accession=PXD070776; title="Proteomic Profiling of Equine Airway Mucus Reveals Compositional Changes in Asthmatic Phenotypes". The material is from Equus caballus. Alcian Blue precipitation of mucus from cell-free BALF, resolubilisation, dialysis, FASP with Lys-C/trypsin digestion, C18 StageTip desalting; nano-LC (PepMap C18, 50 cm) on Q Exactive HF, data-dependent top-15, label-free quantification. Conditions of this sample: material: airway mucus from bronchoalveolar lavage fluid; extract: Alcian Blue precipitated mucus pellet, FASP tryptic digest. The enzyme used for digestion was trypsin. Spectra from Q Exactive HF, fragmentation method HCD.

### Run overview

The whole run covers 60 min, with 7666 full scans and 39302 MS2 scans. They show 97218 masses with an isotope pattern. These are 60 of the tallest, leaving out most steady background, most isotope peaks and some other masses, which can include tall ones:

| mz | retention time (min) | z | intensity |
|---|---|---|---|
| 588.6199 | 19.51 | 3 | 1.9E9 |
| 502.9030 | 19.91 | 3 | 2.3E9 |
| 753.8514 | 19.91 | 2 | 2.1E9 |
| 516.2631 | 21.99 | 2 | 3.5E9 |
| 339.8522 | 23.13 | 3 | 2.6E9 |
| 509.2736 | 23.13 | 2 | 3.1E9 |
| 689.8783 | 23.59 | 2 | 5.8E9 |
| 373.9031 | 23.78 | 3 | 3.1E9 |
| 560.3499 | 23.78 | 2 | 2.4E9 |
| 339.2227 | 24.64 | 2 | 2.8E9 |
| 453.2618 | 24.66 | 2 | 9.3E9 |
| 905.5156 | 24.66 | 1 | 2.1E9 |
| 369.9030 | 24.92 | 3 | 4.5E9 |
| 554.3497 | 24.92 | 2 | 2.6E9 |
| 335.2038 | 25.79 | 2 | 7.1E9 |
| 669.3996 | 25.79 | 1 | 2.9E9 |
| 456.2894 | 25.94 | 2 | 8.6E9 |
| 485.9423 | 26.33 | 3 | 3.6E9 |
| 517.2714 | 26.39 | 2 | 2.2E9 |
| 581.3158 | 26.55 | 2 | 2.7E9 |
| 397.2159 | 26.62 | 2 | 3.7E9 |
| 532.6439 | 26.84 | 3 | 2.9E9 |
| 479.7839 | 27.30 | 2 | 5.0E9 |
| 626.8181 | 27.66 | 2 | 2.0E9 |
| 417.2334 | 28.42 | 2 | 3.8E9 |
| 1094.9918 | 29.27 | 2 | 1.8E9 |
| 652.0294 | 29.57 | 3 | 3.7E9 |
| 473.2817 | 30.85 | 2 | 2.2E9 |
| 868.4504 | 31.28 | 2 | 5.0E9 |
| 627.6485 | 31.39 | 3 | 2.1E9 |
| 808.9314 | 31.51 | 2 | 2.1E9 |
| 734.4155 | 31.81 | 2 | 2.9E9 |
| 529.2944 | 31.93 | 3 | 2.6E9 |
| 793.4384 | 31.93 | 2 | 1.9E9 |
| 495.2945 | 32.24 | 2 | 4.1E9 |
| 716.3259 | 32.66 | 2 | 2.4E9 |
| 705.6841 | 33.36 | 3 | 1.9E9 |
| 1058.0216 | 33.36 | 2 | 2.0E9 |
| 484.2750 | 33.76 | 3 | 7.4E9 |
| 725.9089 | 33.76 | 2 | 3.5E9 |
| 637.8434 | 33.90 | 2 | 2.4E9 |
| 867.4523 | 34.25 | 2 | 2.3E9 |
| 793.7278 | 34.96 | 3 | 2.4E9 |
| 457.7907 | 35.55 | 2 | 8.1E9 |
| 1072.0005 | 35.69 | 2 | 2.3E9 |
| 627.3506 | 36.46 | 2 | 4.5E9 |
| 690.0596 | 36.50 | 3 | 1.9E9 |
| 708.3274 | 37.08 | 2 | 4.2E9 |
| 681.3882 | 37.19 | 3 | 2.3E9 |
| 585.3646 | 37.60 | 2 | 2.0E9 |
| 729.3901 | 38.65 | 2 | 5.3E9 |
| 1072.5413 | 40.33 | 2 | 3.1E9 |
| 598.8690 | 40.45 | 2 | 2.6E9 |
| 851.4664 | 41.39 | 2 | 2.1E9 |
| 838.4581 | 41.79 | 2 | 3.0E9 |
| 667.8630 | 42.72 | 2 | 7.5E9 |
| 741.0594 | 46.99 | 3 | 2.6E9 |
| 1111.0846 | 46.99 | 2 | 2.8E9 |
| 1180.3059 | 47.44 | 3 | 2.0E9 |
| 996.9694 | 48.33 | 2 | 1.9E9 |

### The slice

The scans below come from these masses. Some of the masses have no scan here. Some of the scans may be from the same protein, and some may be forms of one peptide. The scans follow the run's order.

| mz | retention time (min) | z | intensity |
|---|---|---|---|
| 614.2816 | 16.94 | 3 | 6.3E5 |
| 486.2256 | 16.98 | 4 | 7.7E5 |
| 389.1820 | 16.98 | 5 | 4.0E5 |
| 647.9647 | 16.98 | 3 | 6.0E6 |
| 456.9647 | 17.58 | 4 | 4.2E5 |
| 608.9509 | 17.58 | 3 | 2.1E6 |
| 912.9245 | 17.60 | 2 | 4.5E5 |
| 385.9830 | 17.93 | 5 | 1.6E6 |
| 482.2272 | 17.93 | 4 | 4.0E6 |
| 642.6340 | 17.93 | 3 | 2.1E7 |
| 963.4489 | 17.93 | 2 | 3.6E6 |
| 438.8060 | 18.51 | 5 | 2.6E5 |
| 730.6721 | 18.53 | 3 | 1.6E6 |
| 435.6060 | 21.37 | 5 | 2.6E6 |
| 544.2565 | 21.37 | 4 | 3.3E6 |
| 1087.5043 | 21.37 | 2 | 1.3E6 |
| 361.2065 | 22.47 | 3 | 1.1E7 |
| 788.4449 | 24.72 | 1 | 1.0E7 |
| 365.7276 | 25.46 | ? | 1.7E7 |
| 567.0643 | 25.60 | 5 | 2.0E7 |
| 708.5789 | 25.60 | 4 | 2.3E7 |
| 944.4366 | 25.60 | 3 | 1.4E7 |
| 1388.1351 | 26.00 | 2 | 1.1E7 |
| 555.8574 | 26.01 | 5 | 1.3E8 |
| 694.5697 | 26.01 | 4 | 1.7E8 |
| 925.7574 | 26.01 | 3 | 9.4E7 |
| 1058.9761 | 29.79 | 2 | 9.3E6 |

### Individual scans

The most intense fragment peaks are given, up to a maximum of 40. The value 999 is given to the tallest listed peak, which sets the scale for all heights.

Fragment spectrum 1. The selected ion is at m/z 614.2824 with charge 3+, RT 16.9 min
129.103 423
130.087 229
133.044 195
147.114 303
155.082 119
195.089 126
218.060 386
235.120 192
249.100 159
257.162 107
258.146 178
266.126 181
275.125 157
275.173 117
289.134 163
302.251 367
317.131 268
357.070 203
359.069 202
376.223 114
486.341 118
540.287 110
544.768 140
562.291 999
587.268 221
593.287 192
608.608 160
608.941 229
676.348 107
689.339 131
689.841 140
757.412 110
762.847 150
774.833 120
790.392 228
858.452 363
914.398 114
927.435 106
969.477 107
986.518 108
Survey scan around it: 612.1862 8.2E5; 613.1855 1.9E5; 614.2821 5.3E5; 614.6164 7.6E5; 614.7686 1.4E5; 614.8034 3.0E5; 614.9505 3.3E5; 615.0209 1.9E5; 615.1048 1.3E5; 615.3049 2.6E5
Fragment annotation:
ion	m/z
y1	147.114
y2	275.173
y3	376.223
y5	676.348
y6	790.392
y7	927.435
y11++	689.339
y12++	762.847
b2	218.060
b3	317.131
b8	914.398
y1-H2O	129.103
y1-NH3	130.087
y2-H2O	257.162
y2-NH3	258.146
b13-H2O++	774.833
a1	133.044
a3	289.134
prec-NH3+++	608.608
prec-NH3+++ iso1	608.941
y11++ iso1	689.841
Potential peptides: {"C[Carbamidomethyl]GVM[Oxidation]HEALHNHYTQK": "secure, 99%"}

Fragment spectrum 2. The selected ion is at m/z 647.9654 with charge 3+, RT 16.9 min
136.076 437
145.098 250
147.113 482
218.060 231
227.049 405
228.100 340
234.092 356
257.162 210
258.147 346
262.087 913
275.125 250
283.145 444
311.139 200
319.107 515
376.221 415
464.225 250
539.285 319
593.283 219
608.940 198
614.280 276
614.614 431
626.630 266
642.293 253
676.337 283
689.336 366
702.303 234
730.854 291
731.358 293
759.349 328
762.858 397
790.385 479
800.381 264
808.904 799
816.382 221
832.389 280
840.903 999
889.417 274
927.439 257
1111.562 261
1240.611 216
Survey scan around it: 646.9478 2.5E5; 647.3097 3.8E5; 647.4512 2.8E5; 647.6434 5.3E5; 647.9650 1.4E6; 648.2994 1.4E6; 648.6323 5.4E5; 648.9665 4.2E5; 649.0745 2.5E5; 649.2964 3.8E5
Against scan 1, the neutral mass is about 101.05 Da heavier. Recurring here: that scan's y1, y3, y5, y6, y7, y11++ and y12++. Moved by the same mass: scan 1's b2 to 319.107 (b3 here).
Fragment annotation:
ion	m/z
y1	147.113
y3	376.221
y4	539.285
y5	676.337
y6	790.385
y7	927.439
y7++	464.225
y9	1111.562
y10	1240.611
y11++	689.336
y12++	762.858
y14++	840.903
y15+++	614.280
b2	262.087
b3	319.107
b12++	702.303
y2-H2O	257.162
y2-NH3	258.147
y12-CH4SO++	730.854
y14-CH4SO++	808.904
y14-NH3++	832.389
a2	234.092
prec-CH4SO+++	626.630
prec-NH3+++	642.293
internal C[Carbamidomethyl]G	218.060
imm(Y)	136.076
y15+++ iso1	614.614
y12-CH4SO++ iso1	731.358
Potential peptides: {"TC[Carbamidomethyl]GVM[Oxidation]HEALHNHYTQK": "secure, 99%"}

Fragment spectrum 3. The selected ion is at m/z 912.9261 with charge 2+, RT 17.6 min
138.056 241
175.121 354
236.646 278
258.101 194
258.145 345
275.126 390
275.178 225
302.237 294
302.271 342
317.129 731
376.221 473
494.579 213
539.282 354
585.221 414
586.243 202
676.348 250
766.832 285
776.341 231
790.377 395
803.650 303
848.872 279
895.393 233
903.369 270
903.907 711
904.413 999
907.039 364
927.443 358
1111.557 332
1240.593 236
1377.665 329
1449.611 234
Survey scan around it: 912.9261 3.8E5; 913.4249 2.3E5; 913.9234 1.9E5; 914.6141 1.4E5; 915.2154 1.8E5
Compared with scan 1, the neutral mass is about 15.99 Da lighter. The peaks in common include that scan's b3, y3, y5, y6 and y7.
Fragment annotation:
ion	m/z
y3	376.221
y4	539.282
y5	676.348
y6	790.377
y7	927.443
y9	1111.557
y10	1240.593
y11	1377.665
b3	317.129
b5	585.221
b12	1449.611
y2-NH3	258.145
b13-H2O++	766.832
prec-H2O++	903.907
prec-NH3++	904.413
Potential peptides: {"C[Carbamidomethyl]GVMHEALHNHYTQK": "secure, 99%"}

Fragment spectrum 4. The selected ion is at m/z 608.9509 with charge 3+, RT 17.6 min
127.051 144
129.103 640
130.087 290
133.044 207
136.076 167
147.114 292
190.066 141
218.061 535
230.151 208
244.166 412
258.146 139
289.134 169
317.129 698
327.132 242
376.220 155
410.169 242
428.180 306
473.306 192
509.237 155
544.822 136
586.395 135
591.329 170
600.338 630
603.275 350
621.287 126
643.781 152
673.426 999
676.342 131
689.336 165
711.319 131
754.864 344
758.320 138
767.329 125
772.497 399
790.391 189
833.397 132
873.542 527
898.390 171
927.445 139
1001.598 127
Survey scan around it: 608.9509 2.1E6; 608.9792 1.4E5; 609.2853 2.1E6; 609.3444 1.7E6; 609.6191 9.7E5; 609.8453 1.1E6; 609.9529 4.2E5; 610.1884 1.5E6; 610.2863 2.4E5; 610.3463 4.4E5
Same neutral mass as scan 3, in a different charge state and at about the same time. Recurring here: that scan's b3, y3, y5, y6 and y7.
Fragment annotation:
ion	m/z
y1	147.114
y3	376.220
y5	676.342
y6	790.391
y7	927.445
y11++	689.336
y12++	754.864
b2	218.061
b3	317.129
b8	898.390
b11++	643.781
y1-H2O	129.103
y1-NH3	130.087
y2-NH3	258.146
b13-NH3++	767.329
a1	133.044
a2	190.066
a3	289.134
prec-NH3+++	603.275
imm(Y)	136.076
Potential peptides: {"C[Carbamidomethyl]GVMHEALHNHYTQK": "secure, 99%"}

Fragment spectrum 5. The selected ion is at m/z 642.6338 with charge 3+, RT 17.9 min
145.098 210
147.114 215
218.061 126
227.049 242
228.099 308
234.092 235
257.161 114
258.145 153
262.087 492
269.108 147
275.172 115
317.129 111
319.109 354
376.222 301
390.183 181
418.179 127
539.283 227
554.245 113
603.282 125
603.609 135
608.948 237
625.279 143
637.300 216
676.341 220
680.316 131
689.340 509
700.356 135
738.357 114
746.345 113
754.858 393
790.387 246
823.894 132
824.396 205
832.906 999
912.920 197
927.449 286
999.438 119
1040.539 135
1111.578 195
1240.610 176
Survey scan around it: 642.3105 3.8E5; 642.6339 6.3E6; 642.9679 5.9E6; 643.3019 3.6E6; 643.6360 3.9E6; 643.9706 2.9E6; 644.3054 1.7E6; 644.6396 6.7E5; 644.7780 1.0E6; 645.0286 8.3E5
Against scan 2, this peptide measures about 15.99 Da lighter. Recurring here: that scan's y3, y4, y5, y6, y7, y9, y10 and y11++. Shifted by that mass, divided by the ion's charge: that scan's y12++ to 754.858, y14++ to 832.906, y15+++ to 608.948.
Fragment annotation:
ion	m/z
y1	147.114
y2	275.172
y3	376.222
y4	539.283
y5	676.341
y6	790.387
y7	927.449
y8	1040.539
y9	1111.578
y10	1240.610
y11++	689.340
y12++	754.858
y14++	832.906
y15++	912.920
y15+++	608.948
b2	262.087
b3	319.109
b4	418.179
b9	999.438
y2-H2O	257.161
y2-NH3	258.145
y12-NH3++	746.345
y14-H2O++	823.894
y14-NH3++	824.396
a2	234.092
a4	390.183
internal C[Carbamidomethyl]G	218.061
internal MH	269.108
internal C[Carbamidomethyl]GV	317.129
Potential peptides: {"TC[Carbamidomethyl]GVMHEALHNHYTQK": "secure, 99%"}

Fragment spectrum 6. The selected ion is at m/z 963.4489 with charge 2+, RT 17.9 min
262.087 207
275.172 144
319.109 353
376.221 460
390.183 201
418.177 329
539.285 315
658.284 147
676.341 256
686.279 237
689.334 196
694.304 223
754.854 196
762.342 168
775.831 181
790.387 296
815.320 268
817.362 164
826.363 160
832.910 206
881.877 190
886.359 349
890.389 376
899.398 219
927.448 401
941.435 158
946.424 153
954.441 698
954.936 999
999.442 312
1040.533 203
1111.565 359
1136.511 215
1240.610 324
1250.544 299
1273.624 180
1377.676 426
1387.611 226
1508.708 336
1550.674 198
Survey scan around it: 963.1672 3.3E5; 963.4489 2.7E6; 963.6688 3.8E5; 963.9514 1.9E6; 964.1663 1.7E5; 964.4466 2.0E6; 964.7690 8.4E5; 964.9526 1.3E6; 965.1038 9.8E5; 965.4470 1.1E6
Same neutral mass as scan 5, in a different charge state and at about the same time. The peaks in common include scan 5's y6, y7, y8, y9, y10, y11++, y12++ and y14++.
Fragment annotation:
ion	m/z
y2	275.172
y3	376.221
y4	539.285
y5	676.341
y6	790.387
y7	927.448
y8	1040.533
y9	1111.565
y10	1240.610
y11	1377.676
y11++	689.334
y12	1508.708
y12++	754.854
y14++	832.910
b2	262.087
b3	319.109
b4	418.177
b6	686.279
b7	815.320
b8	886.359
b9	999.442
b10	1136.511
b11	1250.544
b12	1387.611
b12++	694.304
b13	1550.674
b13++	775.831
b14++	826.363
b15++	890.389
b14-H2O++	817.362
b15-NH3++	881.877
a4	390.183
a6	658.284
prec-H2O++	954.441
prec-NH3++	954.936
Potential peptides: {"TC[Carbamidomethyl]GVMHEALHNHYTQK": "secure, 99%"}

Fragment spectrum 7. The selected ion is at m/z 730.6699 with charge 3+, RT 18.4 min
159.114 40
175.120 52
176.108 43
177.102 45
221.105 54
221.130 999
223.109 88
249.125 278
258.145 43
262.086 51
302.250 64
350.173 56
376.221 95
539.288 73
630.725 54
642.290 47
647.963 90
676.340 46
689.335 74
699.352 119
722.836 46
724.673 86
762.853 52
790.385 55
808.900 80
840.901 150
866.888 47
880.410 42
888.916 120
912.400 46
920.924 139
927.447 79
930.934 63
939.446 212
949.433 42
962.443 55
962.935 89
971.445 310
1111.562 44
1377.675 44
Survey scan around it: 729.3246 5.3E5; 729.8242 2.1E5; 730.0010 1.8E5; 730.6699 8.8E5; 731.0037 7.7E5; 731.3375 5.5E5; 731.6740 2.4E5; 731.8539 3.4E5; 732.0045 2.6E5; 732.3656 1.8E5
Against scan 2, this peptide measures about 248.11 Da heavier. The peaks in common include that scan's y4, y5, y6, y7, y9, y11++, y12++ and y14++.
Fragment annotation:
ion	m/z
y3	376.221
y4	539.288
y5	676.340
y6	790.385
y7	927.447
y9	1111.562
y11	1377.675
y11++	689.335
y12++	762.853
y14++	840.901
y15++	920.924
y16++	971.445
y16+++	647.963
b2	249.125
b3	350.173
y2-NH3	258.145
y14-CH4SO++	808.900
y15-CH4SO++	888.916
y15-NH3++	912.400
y16-CH4SO++	939.446
y16-H2O++	962.443
y16-NH3++	962.935
a2	221.130
prec-H2O+++	724.673
internal TC[Carbamidomethyl]	262.086
Potential peptides: {"TFTC[Carbamidomethyl]GVM[Oxidation]HEALHNHYTQK": "secure, 99%"}

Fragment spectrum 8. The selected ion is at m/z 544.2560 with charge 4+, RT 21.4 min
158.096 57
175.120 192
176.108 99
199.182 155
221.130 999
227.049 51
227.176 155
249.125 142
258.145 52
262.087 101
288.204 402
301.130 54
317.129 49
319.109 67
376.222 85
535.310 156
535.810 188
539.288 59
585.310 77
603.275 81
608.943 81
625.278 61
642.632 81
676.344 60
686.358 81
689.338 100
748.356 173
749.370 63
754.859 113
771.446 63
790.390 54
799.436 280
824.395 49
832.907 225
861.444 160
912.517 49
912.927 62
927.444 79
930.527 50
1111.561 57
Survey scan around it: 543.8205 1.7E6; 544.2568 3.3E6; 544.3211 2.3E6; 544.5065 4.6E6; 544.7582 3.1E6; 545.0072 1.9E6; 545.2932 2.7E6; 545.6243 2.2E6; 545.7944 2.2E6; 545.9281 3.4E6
Compared with scan 7, this peptide measures about 15.99 Da lighter. The peaks in common include scan 7's b2, y3, y4, y5, y6, y7, y9 and y11++. Moved by the same mass, divided by the ion's charge: scan 7's y12++ to 754.859, y14++ to 832.907, y15++ to 912.927, y16+++ to 642.632.
Fragment annotation:
ion	m/z
y3	376.222
y4	539.288
y5	676.344
y6	790.390
y7	927.444
y9	1111.561
y11++	689.338
y12++	754.859
y14++	832.907
y15++	912.927
y15+++	608.943
y16+++	642.632
b2	249.125
y2-NH3	258.145
y14-NH3++	824.395
a2	221.130
internal TC[Carbamidomethyl]	262.087
internal HY	301.130
internal C[Carbamidomethyl]GV	317.129
internal TC[Carbamidomethyl]G	319.109
Potential peptides: {"TFTC[Carbamidomethyl]GVMHEALHNHYTQK": "secure, 99%"}

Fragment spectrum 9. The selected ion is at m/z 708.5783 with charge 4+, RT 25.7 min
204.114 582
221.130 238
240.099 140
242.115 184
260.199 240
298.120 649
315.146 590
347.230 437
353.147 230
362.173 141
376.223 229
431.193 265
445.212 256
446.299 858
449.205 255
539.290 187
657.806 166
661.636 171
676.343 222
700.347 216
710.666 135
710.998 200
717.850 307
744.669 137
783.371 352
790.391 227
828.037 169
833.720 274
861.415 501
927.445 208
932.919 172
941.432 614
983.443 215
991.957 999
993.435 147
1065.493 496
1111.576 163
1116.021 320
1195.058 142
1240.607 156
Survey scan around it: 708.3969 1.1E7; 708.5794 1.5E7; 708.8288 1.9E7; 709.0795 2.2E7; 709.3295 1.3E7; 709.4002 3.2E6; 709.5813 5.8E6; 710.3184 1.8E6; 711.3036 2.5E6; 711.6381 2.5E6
Against scan 8, the neutral mass is about 657.29 Da heavier. The peaks in common include that scan's y3, y4, y5, y6, y7 and y9.
Fragment annotation:
ion	m/z
y3	376.223
y4	539.290
y5	676.343
y6	790.391
y7	927.445
y9	1111.576
y10	1240.607
y11++	717.850
y12++	783.371
y14++	861.415
y15++	941.432
y16++	991.957
y16+++	661.636
y17++	1065.493
y17+++	710.666
y18++	1116.021
y20++	1195.058
b2	315.146
y15-NH3++	932.919
y16-NH3++	983.443
b2-NH3	298.120
y17+++ iso1	710.998
Potential peptides: {"WQQGTTFTC[Carbamidomethyl]GVMH[Carbamidomethyl]EALHNHYTQK": "probable, 90%"}

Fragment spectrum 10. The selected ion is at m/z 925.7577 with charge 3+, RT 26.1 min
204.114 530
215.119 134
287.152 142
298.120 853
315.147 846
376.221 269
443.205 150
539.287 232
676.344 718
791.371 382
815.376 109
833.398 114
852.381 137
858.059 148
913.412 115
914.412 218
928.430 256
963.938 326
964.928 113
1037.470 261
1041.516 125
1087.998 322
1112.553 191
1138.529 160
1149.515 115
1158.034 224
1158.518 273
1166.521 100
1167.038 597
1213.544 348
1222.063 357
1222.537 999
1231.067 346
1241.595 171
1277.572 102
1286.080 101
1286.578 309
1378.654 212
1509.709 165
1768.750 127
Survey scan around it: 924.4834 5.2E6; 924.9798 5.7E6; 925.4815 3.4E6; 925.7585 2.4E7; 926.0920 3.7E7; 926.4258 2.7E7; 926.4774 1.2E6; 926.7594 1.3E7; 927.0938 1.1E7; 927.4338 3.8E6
Against scan 9, this peptide measures about 56.03 Da lighter. Recurring here: scan 9's b2, y3, y4 and y5. Shifted by that mass, divided by the ion's charge: that scan's y14++ to 833.398, y15++ to 913.412, y16++ to 963.938, y17++ to 1037.470, y18++ to 1087.998.
Fragment annotation:
ion	m/z
y3	376.221
y4	539.287
y5	676.344
y6	791.371
y7	928.430
y8	1041.516
y9	1112.553
y10	1241.595
y11	1378.654
y12	1509.709
y14++	833.398
y15++	913.412
y16++	963.938
y17++	1037.470
y18++	1087.998
y19++	1138.529
y20++	1167.038
y21++	1231.067
b2	315.147
b3	443.205
y20-H2O++	1158.034
y20-NH3++	1158.518
y21-H2O++	1222.063
y21-NH3++	1222.537
y22-H2O++	1286.080
y22-NH3++	1286.578
b2-NH3	298.120
a2	287.152
Potential peptides: {"WQQGTTFTC[Carbamidomethyl]GVMHEALHN[Deamidated]HYTQK": "secure, 99%"}

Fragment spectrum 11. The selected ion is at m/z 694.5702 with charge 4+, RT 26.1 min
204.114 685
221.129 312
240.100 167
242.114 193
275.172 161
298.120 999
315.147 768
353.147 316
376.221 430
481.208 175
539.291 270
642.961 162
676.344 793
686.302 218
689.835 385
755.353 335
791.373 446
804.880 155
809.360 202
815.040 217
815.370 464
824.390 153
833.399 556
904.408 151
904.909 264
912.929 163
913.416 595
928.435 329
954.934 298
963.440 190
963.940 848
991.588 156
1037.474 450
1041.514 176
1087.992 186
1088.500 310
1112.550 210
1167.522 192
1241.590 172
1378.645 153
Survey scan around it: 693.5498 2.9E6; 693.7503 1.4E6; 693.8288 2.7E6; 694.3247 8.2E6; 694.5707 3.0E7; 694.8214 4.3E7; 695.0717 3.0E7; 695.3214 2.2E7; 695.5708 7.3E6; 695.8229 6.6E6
The same neutral mass as scan 10, in a different charge state and at about the same time. Shared peaks include that scan's y9, y10, y11, y14++, y15++, y16++, y17++ and y18++.
Fragment annotation:
ion	m/z
y2	275.172
y3	376.221
y4	539.291
y5	676.344
y6	791.373
y7	928.435
y8	1041.514
y9	1112.550
y10	1241.590
y11	1378.645
y11++	689.835
y12++	755.353
y13++	804.880
y14++	833.399
y15++	913.416
y16++	963.940
y16+++	642.961
y17++	1037.474
y18++	1087.992
b2	315.147
y14-H2O++	824.390
y15-H2O++	904.408
y15-NH3++	904.909
y16-H2O++	954.934
b2-NH3	298.120
y18++ iso1	1088.500
Potential peptides: {"WQQGTTFTC[Carbamidomethyl]GVMHEALHN[Deamidated]HYTQK": "secure, 99%"}

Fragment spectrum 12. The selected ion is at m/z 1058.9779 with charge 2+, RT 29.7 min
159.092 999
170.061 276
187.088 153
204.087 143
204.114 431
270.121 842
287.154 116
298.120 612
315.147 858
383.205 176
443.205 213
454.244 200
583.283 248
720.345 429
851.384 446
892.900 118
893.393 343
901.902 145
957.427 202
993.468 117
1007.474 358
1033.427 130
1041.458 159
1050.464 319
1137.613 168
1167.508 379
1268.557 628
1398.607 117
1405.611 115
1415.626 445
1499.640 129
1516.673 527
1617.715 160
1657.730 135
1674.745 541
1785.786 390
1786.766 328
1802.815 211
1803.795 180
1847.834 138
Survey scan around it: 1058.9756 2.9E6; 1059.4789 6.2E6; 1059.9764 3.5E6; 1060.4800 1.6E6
Relative to scan 10, this peptide measures about 658.31 Da lighter. Shared peaks include that scan's b2 and b3. Shifted by that mass: scan 10's y7 to 270.121 (y2 here), y8 to 383.205 (y3 here), y9 to 454.244 (y4 here), y10 to 583.283 (y5 here), y11 to 720.345 (y6 here).
Fragment annotation:
ion	m/z
y2	270.121
y3	383.205
y4	454.244
y5	583.283
y6	720.345
y7	851.384
y9	1007.474
y11	1268.557
y12	1415.626
y13	1516.673
y14	1617.715
y15	1674.745
y16	1802.815
y16++	901.902
b2	315.147
b3	443.205
b16	1847.834
y12-NH3	1398.607
y13-NH3	1499.640
y15-NH3	1657.730
y16-NH3	1785.786
y16-H2O++	892.900
y16-NH3++	893.393
y17-NH3++	957.427
b2-NH3	298.120
a2	287.154
prec-NH3++	1050.464
imm(W)	159.092
Potential peptides: {"WQQGTTFTC[Carbamidomethyl]GVMHEALHN": "secure, 99%"}

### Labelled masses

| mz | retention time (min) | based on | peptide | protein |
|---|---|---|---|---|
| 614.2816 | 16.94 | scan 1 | C[Carbamidomethyl]GVM[Oxidation]HEALHNHYTQK | IGHC1 |
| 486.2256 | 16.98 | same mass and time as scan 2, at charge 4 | TC[Carbamidomethyl]GVM[Oxidation]HEALHNHYTQK | IGHC1 |
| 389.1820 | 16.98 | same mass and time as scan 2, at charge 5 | TC[Carbamidomethyl]GVM[Oxidation]HEALHNHYTQK | IGHC1 |
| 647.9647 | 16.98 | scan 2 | TC[Carbamidomethyl]GVM[Oxidation]HEALHNHYTQK | IGHC1 |
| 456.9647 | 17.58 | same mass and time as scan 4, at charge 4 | C[Carbamidomethyl]GVMHEALHNHYTQK | IGHC1 |
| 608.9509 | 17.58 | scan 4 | C[Carbamidomethyl]GVMHEALHNHYTQK | IGHC1 |
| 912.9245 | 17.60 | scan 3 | C[Carbamidomethyl]GVMHEALHNHYTQK | IGHC1 |
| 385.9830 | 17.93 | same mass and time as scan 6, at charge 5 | TC[Carbamidomethyl]GVMHEALHNHYTQK | IGHC1 |
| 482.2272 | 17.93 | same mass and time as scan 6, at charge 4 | TC[Carbamidomethyl]GVMHEALHNHYTQK | IGHC1 |
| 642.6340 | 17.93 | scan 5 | TC[Carbamidomethyl]GVMHEALHNHYTQK | IGHC1 |
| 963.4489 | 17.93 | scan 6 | TC[Carbamidomethyl]GVMHEALHNHYTQK | IGHC1 |
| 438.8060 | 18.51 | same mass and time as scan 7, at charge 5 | TFTC[Carbamidomethyl]GVM[Oxidation]HEALHNHYTQK | IGHC1 |
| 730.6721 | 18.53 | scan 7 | TFTC[Carbamidomethyl]GVM[Oxidation]HEALHNHYTQK | IGHC1 |
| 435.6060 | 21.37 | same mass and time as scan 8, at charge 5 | TFTC[Carbamidomethyl]GVMHEALHNHYTQK | IGHC1 |
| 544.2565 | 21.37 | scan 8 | TFTC[Carbamidomethyl]GVMHEALHNHYTQK | IGHC1 |
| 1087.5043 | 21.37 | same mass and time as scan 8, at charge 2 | TFTC[Carbamidomethyl]GVMHEALHNHYTQK | IGHC1 |
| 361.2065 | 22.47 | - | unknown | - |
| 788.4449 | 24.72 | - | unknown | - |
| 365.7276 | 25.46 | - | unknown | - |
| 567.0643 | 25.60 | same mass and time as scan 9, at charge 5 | WQQGTTFTC[Carbamidomethyl]GVMH[Carbamidomethyl]EALHNHYTQK | IGHC1 |
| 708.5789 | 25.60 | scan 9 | WQQGTTFTC[Carbamidomethyl]GVMH[Carbamidomethyl]EALHNHYTQK | IGHC1 |
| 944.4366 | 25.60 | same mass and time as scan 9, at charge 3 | WQQGTTFTC[Carbamidomethyl]GVMH[Carbamidomethyl]EALHNHYTQK | IGHC1 |
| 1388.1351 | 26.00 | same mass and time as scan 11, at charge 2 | WQQGTTFTC[Carbamidomethyl]GVMHEALHN[Deamidated]HYTQK | IGHC1 |
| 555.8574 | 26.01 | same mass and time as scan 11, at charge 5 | WQQGTTFTC[Carbamidomethyl]GVMHEALHN[Deamidated]HYTQK | IGHC1 |
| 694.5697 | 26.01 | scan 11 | WQQGTTFTC[Carbamidomethyl]GVMHEALHN[Deamidated]HYTQK | IGHC1 |
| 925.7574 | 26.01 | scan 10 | WQQGTTFTC[Carbamidomethyl]GVMHEALHN[Deamidated]HYTQK | IGHC1 |
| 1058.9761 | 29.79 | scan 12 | WQQGTTFTC[Carbamidomethyl]GVMHEALHN | IGHC1 |

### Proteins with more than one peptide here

- Scans 1, 2, 3, 4, 5, 6, 7, 8, 9, 10, 11 and 12: 5 peptides of Immunoglobulin gamma 1 heavy chain constant region (IGHC1, Q95M34). These scans cover residues 307-329 of its 337 residues.